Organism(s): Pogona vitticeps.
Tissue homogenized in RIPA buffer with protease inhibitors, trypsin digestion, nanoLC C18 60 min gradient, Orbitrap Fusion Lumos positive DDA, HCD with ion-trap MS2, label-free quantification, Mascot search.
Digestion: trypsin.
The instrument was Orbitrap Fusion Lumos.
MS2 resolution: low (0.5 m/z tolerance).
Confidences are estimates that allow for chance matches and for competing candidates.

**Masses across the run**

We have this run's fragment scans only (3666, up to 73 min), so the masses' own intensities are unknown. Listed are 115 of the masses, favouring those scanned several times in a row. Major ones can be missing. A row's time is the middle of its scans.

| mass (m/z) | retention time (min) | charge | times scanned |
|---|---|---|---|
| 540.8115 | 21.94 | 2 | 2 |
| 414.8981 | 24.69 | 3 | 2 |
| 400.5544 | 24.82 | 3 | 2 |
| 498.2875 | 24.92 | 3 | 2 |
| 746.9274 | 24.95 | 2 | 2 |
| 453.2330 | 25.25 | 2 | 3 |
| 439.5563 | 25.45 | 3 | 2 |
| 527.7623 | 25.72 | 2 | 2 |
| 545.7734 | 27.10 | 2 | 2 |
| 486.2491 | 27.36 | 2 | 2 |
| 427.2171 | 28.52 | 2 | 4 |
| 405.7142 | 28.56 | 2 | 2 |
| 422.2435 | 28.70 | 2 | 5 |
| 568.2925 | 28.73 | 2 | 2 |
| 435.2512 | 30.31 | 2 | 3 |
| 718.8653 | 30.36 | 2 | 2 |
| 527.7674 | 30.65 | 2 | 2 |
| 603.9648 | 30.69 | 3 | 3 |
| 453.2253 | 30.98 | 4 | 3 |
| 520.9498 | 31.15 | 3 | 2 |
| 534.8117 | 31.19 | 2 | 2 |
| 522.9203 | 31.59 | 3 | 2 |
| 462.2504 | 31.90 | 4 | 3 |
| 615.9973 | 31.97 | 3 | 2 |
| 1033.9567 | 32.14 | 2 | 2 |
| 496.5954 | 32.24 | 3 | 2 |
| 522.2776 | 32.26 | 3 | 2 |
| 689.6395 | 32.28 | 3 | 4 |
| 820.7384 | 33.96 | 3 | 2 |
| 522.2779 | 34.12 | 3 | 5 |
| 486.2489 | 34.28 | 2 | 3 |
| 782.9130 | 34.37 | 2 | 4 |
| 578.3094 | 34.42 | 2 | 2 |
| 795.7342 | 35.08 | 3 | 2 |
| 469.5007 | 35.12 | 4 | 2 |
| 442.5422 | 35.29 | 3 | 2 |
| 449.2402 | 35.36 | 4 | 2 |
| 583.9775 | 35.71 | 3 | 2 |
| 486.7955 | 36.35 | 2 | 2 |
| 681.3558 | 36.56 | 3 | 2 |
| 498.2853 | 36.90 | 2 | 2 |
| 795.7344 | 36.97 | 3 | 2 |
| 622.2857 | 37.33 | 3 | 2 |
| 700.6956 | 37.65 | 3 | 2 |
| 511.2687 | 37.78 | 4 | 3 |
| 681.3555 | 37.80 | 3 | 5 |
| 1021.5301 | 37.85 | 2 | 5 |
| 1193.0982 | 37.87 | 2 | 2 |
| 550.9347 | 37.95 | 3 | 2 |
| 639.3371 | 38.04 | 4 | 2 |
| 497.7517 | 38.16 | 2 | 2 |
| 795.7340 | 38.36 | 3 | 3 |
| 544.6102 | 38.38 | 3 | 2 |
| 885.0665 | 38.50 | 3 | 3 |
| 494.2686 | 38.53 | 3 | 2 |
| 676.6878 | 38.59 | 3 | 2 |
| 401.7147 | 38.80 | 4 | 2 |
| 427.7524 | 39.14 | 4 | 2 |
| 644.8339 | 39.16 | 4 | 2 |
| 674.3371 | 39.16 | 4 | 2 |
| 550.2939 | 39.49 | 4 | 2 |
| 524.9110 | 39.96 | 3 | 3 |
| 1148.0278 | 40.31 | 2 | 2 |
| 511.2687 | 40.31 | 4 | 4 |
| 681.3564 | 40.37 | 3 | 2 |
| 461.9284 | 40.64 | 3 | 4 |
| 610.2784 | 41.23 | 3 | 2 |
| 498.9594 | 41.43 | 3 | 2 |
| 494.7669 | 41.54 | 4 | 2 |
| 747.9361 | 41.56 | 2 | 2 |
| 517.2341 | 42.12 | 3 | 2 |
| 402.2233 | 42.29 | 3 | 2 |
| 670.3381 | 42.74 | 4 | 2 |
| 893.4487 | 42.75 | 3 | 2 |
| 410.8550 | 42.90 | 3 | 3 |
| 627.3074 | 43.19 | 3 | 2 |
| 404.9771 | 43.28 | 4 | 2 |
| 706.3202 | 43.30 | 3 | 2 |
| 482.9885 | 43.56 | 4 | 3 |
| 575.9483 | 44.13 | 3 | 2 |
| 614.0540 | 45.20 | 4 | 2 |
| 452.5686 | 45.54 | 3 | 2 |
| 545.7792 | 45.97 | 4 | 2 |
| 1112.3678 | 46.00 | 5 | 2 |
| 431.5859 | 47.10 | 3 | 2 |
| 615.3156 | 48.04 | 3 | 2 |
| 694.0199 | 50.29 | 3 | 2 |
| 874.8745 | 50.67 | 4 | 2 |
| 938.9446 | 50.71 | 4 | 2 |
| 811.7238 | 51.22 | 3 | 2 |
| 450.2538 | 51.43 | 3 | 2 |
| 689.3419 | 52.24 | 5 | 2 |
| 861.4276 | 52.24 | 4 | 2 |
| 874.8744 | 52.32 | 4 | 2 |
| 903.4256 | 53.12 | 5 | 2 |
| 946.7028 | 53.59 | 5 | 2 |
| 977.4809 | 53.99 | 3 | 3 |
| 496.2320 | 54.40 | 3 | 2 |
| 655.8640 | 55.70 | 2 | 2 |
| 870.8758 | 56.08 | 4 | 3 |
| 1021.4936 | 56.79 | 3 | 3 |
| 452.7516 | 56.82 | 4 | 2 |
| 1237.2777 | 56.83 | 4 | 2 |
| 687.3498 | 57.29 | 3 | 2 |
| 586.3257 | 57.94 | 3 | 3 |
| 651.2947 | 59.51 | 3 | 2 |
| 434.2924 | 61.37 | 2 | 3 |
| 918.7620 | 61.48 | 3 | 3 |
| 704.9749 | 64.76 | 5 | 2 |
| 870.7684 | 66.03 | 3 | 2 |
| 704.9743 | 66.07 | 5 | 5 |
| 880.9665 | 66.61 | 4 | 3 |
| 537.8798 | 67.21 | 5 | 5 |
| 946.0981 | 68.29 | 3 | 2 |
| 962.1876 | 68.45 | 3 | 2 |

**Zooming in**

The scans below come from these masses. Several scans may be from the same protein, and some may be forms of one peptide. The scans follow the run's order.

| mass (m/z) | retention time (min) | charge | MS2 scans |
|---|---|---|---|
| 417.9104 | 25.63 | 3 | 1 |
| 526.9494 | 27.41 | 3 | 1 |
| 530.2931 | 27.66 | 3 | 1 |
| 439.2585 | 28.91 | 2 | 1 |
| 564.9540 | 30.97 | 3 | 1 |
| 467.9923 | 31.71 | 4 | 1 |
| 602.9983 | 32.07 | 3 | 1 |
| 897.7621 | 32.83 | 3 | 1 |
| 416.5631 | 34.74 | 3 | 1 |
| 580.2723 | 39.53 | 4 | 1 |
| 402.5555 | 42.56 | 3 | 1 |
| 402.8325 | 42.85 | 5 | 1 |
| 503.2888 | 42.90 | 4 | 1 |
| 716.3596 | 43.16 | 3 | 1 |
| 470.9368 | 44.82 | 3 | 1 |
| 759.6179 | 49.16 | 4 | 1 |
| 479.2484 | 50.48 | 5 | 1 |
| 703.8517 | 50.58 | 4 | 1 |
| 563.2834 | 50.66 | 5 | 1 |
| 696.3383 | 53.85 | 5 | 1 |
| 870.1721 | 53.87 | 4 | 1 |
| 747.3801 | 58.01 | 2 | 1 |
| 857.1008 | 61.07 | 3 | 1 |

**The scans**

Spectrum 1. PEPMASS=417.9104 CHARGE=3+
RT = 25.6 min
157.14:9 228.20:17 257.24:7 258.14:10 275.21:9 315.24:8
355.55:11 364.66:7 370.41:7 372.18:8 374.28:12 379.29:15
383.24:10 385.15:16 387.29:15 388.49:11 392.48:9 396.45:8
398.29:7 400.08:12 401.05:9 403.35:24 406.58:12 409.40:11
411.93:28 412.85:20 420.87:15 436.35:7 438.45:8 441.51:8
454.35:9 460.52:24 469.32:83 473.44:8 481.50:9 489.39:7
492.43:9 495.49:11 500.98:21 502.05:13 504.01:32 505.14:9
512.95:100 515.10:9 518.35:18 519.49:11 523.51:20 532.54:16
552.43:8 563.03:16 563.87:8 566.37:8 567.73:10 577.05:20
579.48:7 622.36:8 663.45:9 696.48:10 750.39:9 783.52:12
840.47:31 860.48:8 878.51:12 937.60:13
Fragment annotation:
- 512.95: y10(2+)
- 469.32: b5 or y9(2+)
- 504.01: y10-H2O(2+)
- 840.47: y8
- 403.35: y3
- 577.05: y11(2+)
- 228.20: b2
- 420.87: y8(2+)
- 937.60: y9
- 783.52: y7
- 258.14: y2-NH3
- 696.48: y6
- 750.39: b8
- 275.21: y2
- 392.48: y7(2+)
- 622.36: y5-NH3
- 315.24: b3
- 489.39: b10(2+)
- 257.24: y2-H2O
Proposed sequence: VKSPGSGHVKQK
Confidence in the match: firm, 99%

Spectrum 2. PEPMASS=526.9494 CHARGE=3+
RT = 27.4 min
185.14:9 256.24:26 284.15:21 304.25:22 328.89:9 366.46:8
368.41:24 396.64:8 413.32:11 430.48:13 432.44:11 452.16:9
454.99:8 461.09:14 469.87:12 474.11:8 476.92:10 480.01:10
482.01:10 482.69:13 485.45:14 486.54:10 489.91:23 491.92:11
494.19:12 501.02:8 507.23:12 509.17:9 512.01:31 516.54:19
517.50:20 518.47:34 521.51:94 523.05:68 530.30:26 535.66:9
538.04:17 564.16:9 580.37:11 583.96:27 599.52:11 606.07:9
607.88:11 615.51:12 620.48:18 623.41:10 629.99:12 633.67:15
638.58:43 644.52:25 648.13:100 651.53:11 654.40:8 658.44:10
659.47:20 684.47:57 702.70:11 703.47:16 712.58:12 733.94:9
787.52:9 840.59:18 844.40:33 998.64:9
Fragment annotation:
- 648.13: y11(2+)
- 638.58: b11(2+)
- 844.40: y7
- 583.96: y10(2+)
- 530.30: y4
- 368.41: b6(2+)
- 304.25: y2
- 659.47: y5
- 461.09: b8(2+)
- 413.32: b3
- 787.52: y6
- 535.66: y9(2+)
Proposed sequence: RKKPPQGQEPEER
Confidence in the match: firm, 99%

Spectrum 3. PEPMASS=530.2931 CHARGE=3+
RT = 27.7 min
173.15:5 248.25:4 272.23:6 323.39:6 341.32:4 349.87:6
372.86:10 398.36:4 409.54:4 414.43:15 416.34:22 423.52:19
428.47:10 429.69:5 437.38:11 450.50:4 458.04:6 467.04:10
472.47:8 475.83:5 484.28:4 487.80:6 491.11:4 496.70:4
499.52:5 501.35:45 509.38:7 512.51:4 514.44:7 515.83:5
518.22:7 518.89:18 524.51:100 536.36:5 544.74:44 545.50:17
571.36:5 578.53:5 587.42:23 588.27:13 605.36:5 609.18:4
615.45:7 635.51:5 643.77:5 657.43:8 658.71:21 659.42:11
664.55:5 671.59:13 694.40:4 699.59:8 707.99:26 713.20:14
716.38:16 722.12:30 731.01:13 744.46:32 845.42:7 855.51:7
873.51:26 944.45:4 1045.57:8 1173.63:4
Fragment annotation:
- 524.51: precursor-H2O(3+)
- 501.35: y9(2+)
- 544.74: y10(2+)
- 744.46: y7
- 722.12: b13(2+)
- 873.51: y8
- 587.42: b10(2+)
- 416.34: y4
- 423.52: b7(2+)
- 716.38: b6
- 414.43: b7-H2O(2+)
- 671.59: b12(2+)
- 731.01: y13(2+)
- 437.38: y8(2+)
- 428.47: y8-H2O(2+)
- 467.04: b8(2+)
- 372.86: y7(2+)
- 1045.57: b9
- 657.43: y6
- 845.42: b7
- 855.51: y8-H2O
- 1173.63: b10
- 484.28: b4-NH3
- 248.25: y2
Proposed sequence: QRTDSKESLKPATK
Confidence in the match: firm, 99%

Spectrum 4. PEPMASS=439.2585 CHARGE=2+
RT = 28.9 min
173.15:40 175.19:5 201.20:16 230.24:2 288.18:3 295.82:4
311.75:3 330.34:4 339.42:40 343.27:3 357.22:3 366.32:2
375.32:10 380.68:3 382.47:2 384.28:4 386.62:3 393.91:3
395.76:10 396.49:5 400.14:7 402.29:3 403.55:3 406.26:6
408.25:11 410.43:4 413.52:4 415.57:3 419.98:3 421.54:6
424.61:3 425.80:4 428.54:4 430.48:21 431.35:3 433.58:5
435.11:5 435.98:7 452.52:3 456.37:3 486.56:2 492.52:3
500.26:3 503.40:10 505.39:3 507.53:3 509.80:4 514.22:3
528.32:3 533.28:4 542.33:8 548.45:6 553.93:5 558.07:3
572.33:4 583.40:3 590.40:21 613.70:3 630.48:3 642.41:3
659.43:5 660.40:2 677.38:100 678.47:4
Fragment annotation:
- 677.38: y6
- 339.42: y6(2+)
- 173.15: a2
- 430.48: precursor-H2O(2+)
- 590.40: y5
- 201.20: b2
- 395.76: y7(2+)
- 503.40: y4 or b5
- 375.32: y3
- 659.43: y6-H2O
- 175.19: y1
- 678.47: y6 isotope
- 288.18: b3
Proposed sequence: SLSSKTVR
Confidence in the match: firm, 99%

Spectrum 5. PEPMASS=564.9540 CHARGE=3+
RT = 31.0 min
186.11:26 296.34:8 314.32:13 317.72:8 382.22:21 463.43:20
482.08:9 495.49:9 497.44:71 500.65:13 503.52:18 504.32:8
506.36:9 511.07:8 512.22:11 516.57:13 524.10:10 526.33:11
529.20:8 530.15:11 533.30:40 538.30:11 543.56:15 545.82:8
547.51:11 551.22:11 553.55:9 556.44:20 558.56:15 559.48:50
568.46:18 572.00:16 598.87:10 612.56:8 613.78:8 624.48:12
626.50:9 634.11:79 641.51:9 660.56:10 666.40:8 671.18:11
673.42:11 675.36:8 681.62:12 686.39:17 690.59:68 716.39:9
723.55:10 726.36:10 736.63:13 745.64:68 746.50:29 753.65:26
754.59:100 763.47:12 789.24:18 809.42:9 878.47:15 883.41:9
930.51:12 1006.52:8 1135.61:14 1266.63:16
Fragment annotation:
- 754.59: y12(2+)
- 634.11: y10(2+)
- 497.44: y4
- 690.59: y11(2+)
- 186.11: b2
- 382.22: y3-H2O or y6(2+)
- 568.46: y9(2+)
- 503.52: y12(3+) or y8(2+)
- 1266.63: y10
- 878.47: y7
- 1135.61: y9
- 516.57: b13(3+)
- 314.32: b3
- 930.51: b8
- 763.47: y6
- 598.87: b10(2+)
- 716.39: b12-H2O(2+)
- 1006.52: y8
- 317.72: y5(2+)
Proposed sequence: GKQIMEQDEHPRPK
Confidence in the match: firm, 99%

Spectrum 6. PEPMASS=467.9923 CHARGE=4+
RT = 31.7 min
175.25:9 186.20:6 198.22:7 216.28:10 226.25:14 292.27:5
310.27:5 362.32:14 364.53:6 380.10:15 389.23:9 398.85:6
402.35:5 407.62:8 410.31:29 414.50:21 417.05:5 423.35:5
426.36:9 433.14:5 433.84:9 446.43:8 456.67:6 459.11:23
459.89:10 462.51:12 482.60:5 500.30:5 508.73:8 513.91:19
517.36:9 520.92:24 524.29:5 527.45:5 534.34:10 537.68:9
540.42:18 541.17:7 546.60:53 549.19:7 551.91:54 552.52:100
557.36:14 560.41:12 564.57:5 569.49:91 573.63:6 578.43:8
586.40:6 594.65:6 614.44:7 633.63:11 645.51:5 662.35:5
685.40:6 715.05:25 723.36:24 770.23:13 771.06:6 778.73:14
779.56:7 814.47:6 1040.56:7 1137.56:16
Fragment annotation:
- 569.49: y9(2+)
- 551.91: y13(3+)
- 715.05: y11(2+)
- 520.92: y8(2+)
- 1137.56: y9
- 380.10: y9(3+)
- 557.36: y4
- 633.63: y10(2+)
- 216.28: b2
- 175.25: y1
- 426.36: y3
- 1040.56: y8
- 198.22: b2-H2O
- 586.40: b5-H2O
- 814.47: y6
- 685.40: y5
- 423.35: b4-H2O
Proposed sequence: SKPQYKPPEEKMNHR
Confidence in the match: firm, 99%

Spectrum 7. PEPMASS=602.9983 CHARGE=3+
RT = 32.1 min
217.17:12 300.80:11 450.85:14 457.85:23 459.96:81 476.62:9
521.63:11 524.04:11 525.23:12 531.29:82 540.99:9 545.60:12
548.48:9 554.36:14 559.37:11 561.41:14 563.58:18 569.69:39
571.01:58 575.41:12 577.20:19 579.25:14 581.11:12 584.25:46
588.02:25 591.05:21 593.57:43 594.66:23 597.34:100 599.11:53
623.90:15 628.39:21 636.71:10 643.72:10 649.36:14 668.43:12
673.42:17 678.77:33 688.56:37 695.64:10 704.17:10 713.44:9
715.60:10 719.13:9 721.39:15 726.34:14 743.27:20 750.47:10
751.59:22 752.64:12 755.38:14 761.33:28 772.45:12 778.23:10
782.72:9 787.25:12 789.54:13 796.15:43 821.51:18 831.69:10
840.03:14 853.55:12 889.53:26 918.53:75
Fragment annotation:
- 597.34: precursor-H2O(3+)
- 531.29: y15(3+)
- 459.96: y9(2+)
- 918.53: y9
- 571.01: b11-H2O(2+)
- 796.15: y15(2+)
- 569.69: y16(3+)
- 688.56: y13(2+)
- 761.33: b7
- 889.53: b8
- 821.51: y8
- 623.90: y12(2+)
- 561.41: b5
- 649.36: y6
- 217.17: b2 or y2-NH3
- 853.55: y16(2+)
- 524.04: y10(2+)
- 750.47: y7
Proposed sequence: TDSKESLKPATKSLSSK
Confidence in the match: firm, 99%

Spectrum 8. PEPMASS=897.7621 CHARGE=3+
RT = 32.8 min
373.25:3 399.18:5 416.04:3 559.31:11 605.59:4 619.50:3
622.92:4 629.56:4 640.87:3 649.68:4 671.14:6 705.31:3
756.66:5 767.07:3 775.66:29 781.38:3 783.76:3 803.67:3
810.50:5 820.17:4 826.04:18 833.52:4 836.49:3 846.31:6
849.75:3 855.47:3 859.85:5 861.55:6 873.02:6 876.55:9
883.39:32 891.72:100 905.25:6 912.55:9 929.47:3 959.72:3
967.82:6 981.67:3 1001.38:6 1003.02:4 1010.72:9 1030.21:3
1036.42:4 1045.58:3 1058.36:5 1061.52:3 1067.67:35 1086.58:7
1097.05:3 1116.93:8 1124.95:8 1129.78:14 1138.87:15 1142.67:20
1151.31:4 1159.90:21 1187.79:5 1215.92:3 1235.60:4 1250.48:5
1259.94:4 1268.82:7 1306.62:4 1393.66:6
Fragment annotation: no ion series assigned
Proposed sequence: not identified

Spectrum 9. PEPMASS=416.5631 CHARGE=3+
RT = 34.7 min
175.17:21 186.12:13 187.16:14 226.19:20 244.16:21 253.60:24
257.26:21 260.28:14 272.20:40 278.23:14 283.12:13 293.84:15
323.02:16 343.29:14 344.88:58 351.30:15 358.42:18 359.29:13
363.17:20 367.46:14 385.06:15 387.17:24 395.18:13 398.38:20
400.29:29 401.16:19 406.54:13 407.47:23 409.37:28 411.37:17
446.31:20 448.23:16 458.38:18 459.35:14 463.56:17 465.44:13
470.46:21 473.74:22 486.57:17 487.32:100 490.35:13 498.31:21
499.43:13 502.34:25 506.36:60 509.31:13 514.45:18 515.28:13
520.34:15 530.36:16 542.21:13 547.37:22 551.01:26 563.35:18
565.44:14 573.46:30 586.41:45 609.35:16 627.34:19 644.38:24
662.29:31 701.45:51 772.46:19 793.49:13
Fragment annotation:
- 487.32: y4
- 701.45: y6
- 586.41: y5
- 662.29: b6
- 400.29: y3
- 551.01: y10(2+)
- 547.37: b5
- 244.16: y2
- 226.19: y2-H2O
- 458.38: y8(2+)
- 448.23: b4
- 351.30: y6(2+)
- 293.84: y5(2+)
Proposed sequence: FKGDVDVSRPK
Confidence in the match: firm, 99%

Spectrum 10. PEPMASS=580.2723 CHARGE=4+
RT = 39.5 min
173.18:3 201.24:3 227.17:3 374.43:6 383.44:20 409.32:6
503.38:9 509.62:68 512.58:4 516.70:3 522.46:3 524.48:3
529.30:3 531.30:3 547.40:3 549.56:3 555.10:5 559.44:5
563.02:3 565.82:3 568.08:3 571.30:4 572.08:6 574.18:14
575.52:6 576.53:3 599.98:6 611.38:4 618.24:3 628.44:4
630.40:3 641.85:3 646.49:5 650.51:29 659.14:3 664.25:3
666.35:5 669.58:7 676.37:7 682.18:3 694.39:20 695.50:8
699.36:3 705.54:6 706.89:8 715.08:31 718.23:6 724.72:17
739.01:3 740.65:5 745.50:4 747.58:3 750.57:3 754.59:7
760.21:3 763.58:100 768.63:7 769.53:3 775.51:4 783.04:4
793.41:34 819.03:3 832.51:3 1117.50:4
Fragment annotation:
- 763.58: y14(2+)
- 509.62: y14(3+)
- 793.41: b7
- 715.08: y13(2+)
- 650.51: y12(2+)
- 694.39: b6
- 724.72: y20(3+)
- 503.38: y14-H2O(3+)
- 695.50: b6 isotope
- 676.37: b6-H2O
- 409.32: y3
- 599.98: y11(2+)
- 775.51: b7-H2O
- 611.38: y5
- 819.03: b15(2+)
Proposed sequence: FSSRESVPETSRSEGASDFSR
Confidence in the match: firm, 99%

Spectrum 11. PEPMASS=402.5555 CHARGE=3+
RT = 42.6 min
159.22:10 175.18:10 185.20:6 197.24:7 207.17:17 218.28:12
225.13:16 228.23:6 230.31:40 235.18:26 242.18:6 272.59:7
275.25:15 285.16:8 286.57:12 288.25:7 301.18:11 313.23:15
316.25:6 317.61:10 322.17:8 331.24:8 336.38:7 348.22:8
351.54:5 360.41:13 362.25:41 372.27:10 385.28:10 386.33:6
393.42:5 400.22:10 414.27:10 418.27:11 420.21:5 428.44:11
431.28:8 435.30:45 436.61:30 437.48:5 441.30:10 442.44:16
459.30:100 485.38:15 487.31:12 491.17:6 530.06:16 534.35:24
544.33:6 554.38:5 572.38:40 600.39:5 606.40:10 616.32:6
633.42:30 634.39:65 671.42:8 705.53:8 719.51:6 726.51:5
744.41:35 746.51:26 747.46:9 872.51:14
Fragment annotation:
- 459.30: y5
- 634.39: b6
- 362.25: y4
- 230.31: y5(2+)
- 572.38: y6
- 744.41: y8
- 436.61: y9(2+)
- 235.18: b2
- 207.17: a2
- 530.06: y11(2+)
- 275.25: y3
- 872.51: y9
- 286.57: y6(2+)
- 218.28: y2
- 441.30: y5-H2O
- 317.61: b6(2+)
- 616.32: b6-H2O
- 316.25: b3-H2O
- 554.38: y6-H2O
Proposed sequence: FSVKGDIPSGAK
Confidence in the match: firm, 99%

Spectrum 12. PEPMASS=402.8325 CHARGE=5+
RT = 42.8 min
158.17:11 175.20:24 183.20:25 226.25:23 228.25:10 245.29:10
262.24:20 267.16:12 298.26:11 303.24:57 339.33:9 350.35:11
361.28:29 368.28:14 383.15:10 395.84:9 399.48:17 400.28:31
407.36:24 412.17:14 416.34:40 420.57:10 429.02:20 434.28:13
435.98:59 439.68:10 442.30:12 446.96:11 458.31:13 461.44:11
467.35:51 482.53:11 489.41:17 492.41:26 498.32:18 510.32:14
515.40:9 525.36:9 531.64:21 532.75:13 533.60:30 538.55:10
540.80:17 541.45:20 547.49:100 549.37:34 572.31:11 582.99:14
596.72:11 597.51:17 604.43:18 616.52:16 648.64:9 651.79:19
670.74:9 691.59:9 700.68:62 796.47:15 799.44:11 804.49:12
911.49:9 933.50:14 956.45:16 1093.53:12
Fragment annotation:
- 700.68: y13(2+)
- 467.35: y13(3+) or y8(2+)
- 361.28: y3
- 175.20: y1
- 531.64: y9(2+)
- 262.24: y2
- 651.79: y12(2+)
- 604.43: y5
- 399.48: precursor-H2O(5+)
- 489.41: y4
- 616.52: y11(2+)
- 368.28: b4-H2O
- 510.32: y14(3+)
- 933.50: y8
- 804.49: y7
- 158.17: y1-NH3
- 245.29: y4(2+) or y2-NH3
- 228.25: b2
Proposed sequence: QVASPKPAGLKESLDKVSR
Confidence in the match: firm, 99%

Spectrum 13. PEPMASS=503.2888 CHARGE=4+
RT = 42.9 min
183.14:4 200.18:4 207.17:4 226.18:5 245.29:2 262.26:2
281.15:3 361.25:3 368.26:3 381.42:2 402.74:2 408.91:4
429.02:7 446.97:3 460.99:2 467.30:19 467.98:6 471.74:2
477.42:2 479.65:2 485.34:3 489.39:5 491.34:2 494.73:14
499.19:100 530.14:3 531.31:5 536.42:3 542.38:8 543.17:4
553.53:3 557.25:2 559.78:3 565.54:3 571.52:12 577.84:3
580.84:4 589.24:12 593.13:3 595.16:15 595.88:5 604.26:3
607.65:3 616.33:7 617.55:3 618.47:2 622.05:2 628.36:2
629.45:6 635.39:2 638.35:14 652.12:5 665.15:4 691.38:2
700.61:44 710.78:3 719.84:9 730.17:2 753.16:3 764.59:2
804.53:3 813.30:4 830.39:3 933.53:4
Same neutral mass as scan 12, in a different charge state and at about the same time. Recurring here: scan 12's y2, y3, y4, y5, y8, y11(2+), y12(2+) and y13(2+).
Fragment annotation:
- 499.19: precursor-H2O(4+)
- 700.61: y13(2+)
- 467.30: y8(2+) or y13(3+)
- 595.16: y17(3+) or b12-H2O(2+)
- 638.35: b13-H2O(2+)
- 589.24: y17-H2O(3+)
- 571.52: y16(3+)
- 542.38: y15(3+)
- 616.33: y11(2+)
- 489.39: y4
- 652.12: y12(2+)
- 200.18: a2
- 933.53: y8
- 281.15: b3-H2O
- 604.26: y5
- 361.25: y3
- 764.59: y14(2+)
- 262.26: y2
Proposed sequence: QVASPKPAGLKESLDKVSR
Confidence in the match: firm, 99%

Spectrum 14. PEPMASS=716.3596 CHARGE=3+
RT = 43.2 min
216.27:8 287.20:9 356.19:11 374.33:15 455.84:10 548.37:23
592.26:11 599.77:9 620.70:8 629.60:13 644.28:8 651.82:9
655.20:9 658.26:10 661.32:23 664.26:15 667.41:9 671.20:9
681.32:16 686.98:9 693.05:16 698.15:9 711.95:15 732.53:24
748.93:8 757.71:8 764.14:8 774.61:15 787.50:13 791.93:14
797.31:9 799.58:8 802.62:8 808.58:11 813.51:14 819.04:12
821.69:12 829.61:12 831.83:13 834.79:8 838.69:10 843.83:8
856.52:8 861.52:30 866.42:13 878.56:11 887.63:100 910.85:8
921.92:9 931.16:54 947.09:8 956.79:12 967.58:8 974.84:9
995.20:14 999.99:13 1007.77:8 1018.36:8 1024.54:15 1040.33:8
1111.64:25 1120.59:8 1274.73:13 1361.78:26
Fragment annotation:
- 887.63: y16(2+)
- 931.16: y17(2+)
- 861.52: y8
- 1361.78: y12
- 1111.64: y10
- 732.53: y7
- 661.32: y6
- 548.37: y5
- 693.05: y19(3+)
- 681.32: y12(2+)
- 1024.54: y9
- 774.61: y14(2+)
- 374.33: b4
- 995.20: y18(2+)
- 1274.73: y11
- 356.19: b4-H2O
- 878.56: y16-H2O(2+)
- 592.26: y16(3+)
- 287.20: b3
- 856.52: b9-NH3
Proposed sequence: ASKSPESVSYSYEAIGKTSR
Confidence in the match: firm, 99%

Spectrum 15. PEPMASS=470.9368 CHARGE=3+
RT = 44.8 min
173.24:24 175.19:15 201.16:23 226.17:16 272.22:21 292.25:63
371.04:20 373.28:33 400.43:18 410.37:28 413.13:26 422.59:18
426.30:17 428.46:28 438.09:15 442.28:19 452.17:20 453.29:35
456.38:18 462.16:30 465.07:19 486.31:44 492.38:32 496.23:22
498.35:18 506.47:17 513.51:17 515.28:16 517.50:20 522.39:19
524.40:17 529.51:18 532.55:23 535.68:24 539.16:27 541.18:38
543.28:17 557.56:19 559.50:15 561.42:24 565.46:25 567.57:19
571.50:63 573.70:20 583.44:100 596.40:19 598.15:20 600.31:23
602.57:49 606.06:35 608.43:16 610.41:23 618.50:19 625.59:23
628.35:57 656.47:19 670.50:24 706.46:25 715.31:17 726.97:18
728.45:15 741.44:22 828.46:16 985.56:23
Fragment annotation:
- 583.44: y5
- 292.25: y5(2+)
- 628.35: b6
- 486.31: y4
- 606.06: y11(2+)
- 373.28: y3
- 173.24: a2
- 670.50: y6
- 985.56: y9
- 201.16: b2
- 741.44: b7
- 272.22: y2
- 465.07: precursor-H2O(3+)
- 557.56: y10(2+)
- 426.30: b4
- 828.46: b8
- 175.19: y1
Proposed sequence: LSPKSDLSPLTPR
Confidence in the match: firm, 99%

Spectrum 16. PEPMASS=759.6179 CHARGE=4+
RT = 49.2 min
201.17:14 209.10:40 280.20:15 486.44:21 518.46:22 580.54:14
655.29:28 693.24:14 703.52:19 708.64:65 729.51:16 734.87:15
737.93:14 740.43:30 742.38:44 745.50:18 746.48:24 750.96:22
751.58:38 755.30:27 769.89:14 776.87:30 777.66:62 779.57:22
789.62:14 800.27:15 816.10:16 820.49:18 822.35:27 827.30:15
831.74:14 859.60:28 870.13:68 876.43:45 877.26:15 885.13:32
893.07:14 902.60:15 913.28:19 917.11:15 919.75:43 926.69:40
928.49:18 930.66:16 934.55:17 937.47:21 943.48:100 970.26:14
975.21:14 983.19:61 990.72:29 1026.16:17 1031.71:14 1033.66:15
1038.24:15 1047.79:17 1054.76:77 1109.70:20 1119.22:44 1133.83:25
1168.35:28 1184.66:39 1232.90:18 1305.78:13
Fragment annotation:
- 943.48: y26(3+)
- 1054.76: y20(2+)
- 870.13: y16(2+)
- 708.64: y14(2+)
- 876.43: y24(3+)
- 742.38: b13(2+)
- 919.75: y25(3+)
- 209.10: b2
- 926.69: y17(2+)
- 1184.66: b11
- 776.87: y15(2+)
- 990.72: y18(2+)
- 1168.35: y22(2+)
- 822.35: y23(3+)
- 755.30: precursor-H2O(4+)
- 518.46: y15(3+)
- 486.44: y9(2+)
- 1109.70: y21-H2O(2+)
- 703.52: y20(3+)
- 1232.90: y23(2+)
- 928.49: b8
- 1026.16: y19(2+)
- 729.51: y7
- 280.20: b3
- 800.27: b7
- 902.60: b17-H2O(2+)
- 580.54: y16(3+)
- 769.89: b21(3+)
Proposed sequence: AHAEYEVQGAQLWHGGSQDLEGGGQRVR
Confidence in the match: firm, 99%

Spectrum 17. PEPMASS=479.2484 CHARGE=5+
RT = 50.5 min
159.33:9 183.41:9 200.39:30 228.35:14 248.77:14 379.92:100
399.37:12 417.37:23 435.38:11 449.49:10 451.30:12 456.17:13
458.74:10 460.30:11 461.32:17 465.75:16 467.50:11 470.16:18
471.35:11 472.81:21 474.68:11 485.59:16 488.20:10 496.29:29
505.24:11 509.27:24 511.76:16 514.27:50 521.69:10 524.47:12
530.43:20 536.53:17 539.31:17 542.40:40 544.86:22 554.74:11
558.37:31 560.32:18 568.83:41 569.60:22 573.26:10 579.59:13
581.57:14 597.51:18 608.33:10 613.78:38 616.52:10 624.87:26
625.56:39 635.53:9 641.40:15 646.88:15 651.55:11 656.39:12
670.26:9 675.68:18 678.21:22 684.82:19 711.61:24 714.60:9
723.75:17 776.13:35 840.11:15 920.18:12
Fragment annotation:
- 379.92: y10(3+)
- 568.83: y10(2+)
- 613.78: y16(3+)
- 776.13: y14(2+)
- 200.39: y3(2+) or a2
- 496.29: y4
- 711.61: y13(2+)
- 840.11: y15(2+)
- 920.18: y16(2+)
- 399.37: y3
Proposed sequence: NILNVC(cam)KEAVDLRDANAPHSR
Confidence in the match: firm, 99%

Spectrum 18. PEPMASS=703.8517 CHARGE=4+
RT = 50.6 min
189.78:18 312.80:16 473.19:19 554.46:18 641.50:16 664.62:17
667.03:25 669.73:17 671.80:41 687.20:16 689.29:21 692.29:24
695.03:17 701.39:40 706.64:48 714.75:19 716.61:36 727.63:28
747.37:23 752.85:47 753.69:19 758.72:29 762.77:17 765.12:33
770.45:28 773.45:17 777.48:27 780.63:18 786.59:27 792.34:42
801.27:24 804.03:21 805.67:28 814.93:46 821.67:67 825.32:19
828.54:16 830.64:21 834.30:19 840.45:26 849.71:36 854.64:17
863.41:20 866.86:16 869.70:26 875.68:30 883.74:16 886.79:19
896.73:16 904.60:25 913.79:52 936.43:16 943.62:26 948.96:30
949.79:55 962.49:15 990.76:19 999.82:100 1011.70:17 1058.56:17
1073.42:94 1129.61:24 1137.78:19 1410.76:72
Fragment annotation:
- 999.82: y18(2+)
- 1073.42: y19(2+)
- 1410.76: y12
- 913.79: y16(2+)
- 792.34: y21(3+)
- 701.39: y5
- 948.96: y17(2+)
- 875.68: y23(3+)
- 758.72: y20(3+)
- 805.67: y14(2+)
- 943.62: y7
- 904.60: y24(3+) or y16-H2O(2+)
- 667.03: y18(3+)
- 1129.61: y9
- 990.76: y18-H2O(2+)
- 554.46: y4
- 1058.56: y8
Proposed sequence: TSYSTQFTAESAKPALADNKFLEHR
Confidence in the match: firm, 99%

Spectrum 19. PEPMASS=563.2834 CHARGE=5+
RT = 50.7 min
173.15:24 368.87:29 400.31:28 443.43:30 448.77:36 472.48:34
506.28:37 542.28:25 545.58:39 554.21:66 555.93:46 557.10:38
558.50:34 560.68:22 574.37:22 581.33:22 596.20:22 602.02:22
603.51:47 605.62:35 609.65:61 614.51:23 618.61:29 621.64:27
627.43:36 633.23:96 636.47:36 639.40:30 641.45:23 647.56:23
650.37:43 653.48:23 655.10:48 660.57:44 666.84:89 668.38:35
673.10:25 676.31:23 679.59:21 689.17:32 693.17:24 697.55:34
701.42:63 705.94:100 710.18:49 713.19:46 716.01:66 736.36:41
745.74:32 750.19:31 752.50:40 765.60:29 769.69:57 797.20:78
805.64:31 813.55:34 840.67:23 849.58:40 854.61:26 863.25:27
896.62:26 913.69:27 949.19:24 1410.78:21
Same neutral mass as scan 18, in a different charge state and at about the same time. Shared peaks include scan 18's y4, y5, y12, y14(2+), y16(2+), y17(2+) and y18(3+).
Fragment annotation:
- 705.94: y12(2+)
- 633.23: y17(3+)
- 666.84: y18(3+)
- 554.21: y4
- 716.01: y19(3+)
- 701.42: y5
- 609.65: y16(3+)
- 769.69: y13(2+)
- 668.38: b6
- 472.48: y7(2+)
- 805.64: y14(2+)
- 750.19: b14(2+)
- 913.69: y16(2+)
- 949.19: y17(2+)
- 693.17: b13-H2O(2+) or b13-NH3(2+)
- 1410.78: y12
Proposed sequence: TSYSTQFTAESAKPALADNKFLEHR
Confidence in the match: firm, 99%

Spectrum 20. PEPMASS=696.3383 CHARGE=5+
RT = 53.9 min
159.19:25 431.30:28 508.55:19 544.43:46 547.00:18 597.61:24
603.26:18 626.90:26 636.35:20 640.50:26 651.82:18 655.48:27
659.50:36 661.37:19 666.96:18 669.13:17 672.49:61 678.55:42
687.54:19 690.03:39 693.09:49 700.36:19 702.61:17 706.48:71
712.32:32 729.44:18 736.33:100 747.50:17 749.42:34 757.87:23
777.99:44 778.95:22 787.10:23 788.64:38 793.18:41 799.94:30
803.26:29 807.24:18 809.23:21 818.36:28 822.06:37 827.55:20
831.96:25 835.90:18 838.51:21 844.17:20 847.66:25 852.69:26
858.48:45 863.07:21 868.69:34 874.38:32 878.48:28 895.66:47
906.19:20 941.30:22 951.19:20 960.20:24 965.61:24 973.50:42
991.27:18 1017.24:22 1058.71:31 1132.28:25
Fragment annotation:
- 672.49: y5
- 693.09: precursor-H2O(5+)
- 544.43: y4
- 858.48: y6
- 973.50: y7
- 678.55: b19(3+)
- 793.18: b22(3+)
- 659.50: b18(3+) or b6-NH3
- 874.38: b24(3+)
- 712.32: b20(3+)
- 1058.71: b20-H2O(2+)
- 431.30: y3
- 852.69: b15(2+)
- 1132.28: b21(2+)
- 159.19: immonium W
- 960.20: b17(2+)
- 1017.24: b19(2+)
- 951.19: b17-H2O(2+)
- 666.96: b12(2+)
Proposed sequence: HATRLPSNLDNLSHFSQGGTENQDWQLQQR
Confidence in the match: firm, 99%

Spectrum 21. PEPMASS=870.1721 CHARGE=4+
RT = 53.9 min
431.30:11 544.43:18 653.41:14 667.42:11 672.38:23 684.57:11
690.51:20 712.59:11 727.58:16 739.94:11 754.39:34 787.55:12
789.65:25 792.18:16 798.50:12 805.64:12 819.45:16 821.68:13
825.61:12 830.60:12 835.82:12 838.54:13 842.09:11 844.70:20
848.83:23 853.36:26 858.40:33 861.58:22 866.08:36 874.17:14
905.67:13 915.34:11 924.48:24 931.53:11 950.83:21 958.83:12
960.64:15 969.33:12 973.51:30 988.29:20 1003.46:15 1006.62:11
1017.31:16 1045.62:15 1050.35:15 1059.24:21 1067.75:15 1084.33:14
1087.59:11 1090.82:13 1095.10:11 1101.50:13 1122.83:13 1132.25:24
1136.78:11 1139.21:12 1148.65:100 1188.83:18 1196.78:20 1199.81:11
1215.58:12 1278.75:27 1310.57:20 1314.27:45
The same neutral mass as scan 20, in a different charge state and at about the same time. Recurring here: that scan's b19(2+), b21(2+), y3, y4, y5, y6 and y7.
Fragment annotation:
- 866.08: precursor-H2O(4+)
- 858.40: y6
- 973.51: y7
- 1132.25: b21(2+)
- 672.38: y5
- 1310.57: b24(2+)
- 544.43: y4
- 1017.31: b19(2+)
- 1067.75: b20(2+)
- 1101.50: y8
- 1215.58: y9
- 431.30: y3
- 1087.59: b10-H2O
Proposed sequence: HATRLPSNLDNLSHFSQGGTENQDWQLQQR
Confidence in the match: firm, 99%

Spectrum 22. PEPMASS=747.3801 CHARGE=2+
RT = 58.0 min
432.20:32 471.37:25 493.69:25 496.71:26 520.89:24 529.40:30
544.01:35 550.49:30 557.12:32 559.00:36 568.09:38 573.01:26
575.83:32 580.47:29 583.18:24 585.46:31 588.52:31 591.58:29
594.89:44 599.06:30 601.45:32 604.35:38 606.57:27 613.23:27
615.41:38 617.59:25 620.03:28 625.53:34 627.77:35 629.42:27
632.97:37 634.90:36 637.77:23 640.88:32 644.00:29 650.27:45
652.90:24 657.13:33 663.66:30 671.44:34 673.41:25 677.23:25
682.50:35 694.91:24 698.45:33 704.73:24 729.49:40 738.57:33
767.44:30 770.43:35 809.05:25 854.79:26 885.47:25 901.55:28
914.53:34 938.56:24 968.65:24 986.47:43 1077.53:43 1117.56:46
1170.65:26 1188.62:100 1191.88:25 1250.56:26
Fragment annotation:
- 1188.62: b11
- 1117.56: b10
- 986.47: b9
- 770.43: b7
- 738.57: precursor-H2O(2+)
- 629.42: a6
- 1170.65: b11-H2O
- 885.47: b8
- 694.91: b13(2+) or y13-H2O(2+)
Proposed sequence: SKLEQAIDTMALSS
Confidence in the match: firm, 98%

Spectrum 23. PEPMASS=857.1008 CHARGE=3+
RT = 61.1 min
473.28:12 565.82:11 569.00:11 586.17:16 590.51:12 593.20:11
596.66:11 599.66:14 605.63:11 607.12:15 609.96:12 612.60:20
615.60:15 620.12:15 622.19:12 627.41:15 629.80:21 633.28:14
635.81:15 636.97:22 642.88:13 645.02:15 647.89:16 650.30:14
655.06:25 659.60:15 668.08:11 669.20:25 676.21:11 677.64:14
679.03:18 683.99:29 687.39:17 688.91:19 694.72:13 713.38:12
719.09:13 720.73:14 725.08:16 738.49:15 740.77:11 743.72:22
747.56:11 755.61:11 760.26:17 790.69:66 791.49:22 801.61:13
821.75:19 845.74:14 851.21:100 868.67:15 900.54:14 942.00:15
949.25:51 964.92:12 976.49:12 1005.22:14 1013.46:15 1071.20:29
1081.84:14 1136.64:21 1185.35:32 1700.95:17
Fragment annotation:
- 790.69: y21(3+)
- 949.25: y17(2+)
- 1185.35: y10
- 655.06: b6-H2O
- 636.97: y11(2+)
- 1136.64: y20(2+)
- 1013.46: y18(2+)
- 645.02: a6
- 900.54: y16(2+)
- 593.20: y10(2+)
Proposed sequence: ISPMDEPVPDSESPFEKVLSPLR
Confidence in the match: firm, 99%

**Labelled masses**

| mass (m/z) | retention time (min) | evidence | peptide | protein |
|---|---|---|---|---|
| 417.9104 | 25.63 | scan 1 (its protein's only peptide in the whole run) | VKSPGSGHVKQK | TRIM2 (rests on one peptide) |
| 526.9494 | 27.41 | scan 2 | RKKPPQGQEPEER | MAP6 |
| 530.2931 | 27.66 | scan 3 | QRTDSKESLKPATK | MAP1B |
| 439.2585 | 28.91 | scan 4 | SLSSKTVR | MAP1B |
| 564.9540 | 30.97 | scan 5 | GKQIMEQDEHPRPK | ACAA2 |
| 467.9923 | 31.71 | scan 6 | SKPQYKPPEEKMNHR | MAP6 |
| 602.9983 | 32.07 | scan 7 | TDSKESLKPATKSLSSK | MAP1B |
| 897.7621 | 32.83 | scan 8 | unlabelled | - |
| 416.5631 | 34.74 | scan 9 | FKGDVDVSRPK | AHNAK |
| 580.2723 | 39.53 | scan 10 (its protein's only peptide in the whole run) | FSSRESVPETSRSEGASDFSR | SLC12A6 (rests on one peptide) |
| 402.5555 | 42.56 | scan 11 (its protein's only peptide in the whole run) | FSVKGDIPSGAK | LGALS1 (rests on one peptide) |
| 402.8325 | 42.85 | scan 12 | QVASPKPAGLKESLDKVSR | MAP1B |
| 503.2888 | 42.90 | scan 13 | QVASPKPAGLKESLDKVSR | MAP1B |
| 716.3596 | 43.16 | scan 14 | ASKSPESVSYSYEAIGKTSR | MAP1B |
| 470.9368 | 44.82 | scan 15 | LSPKSDLSPLTPR | MAP1B |
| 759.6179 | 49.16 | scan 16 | AHAEYEVQGAQLWHGGSQDLEGGGQRVR | PRX |
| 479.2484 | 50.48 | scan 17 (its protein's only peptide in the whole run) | NILNVC(cam)KEAVDLRDANAPHSR | PIK3CA (rests on one peptide) |
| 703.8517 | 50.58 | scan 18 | TSYSTQFTAESAKPALADNKFLEHR | MAP6 |
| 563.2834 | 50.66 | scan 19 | TSYSTQFTAESAKPALADNKFLEHR | MAP6 |
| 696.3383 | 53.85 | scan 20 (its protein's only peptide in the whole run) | HATRLPSNLDNLSHFSQGGTENQDWQLQQR | OPTN (rests on one peptide) |
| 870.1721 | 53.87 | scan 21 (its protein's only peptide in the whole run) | HATRLPSNLDNLSHFSQGGTENQDWQLQQR | OPTN (rests on one peptide) |
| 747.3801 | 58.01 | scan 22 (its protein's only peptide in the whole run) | SKLEQAIDTMALSS | PLXNA1 (rests on one peptide) |
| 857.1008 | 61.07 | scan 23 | ISPMDEPVPDSESPFEKVLSPLR | MAP1B |

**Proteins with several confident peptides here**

- Scans 2, 6, 18 and 19: 3 peptides of Microtubule-associated protein 6 (MAP6, A0A6J0V473). These scans cover residues 197-209 and 300-339 of its 465 residues.
- Scans 3, 4, 7, 12, 13, 14, 15 and 23: 7 peptides of Microtubule-associated protein 1B (MAP1B, A0A6J0TBL4). These scans cover residues 535-556, 1367-1389, 1771-1783, 1968-1987 and 2200-2218 of its 2400 residues.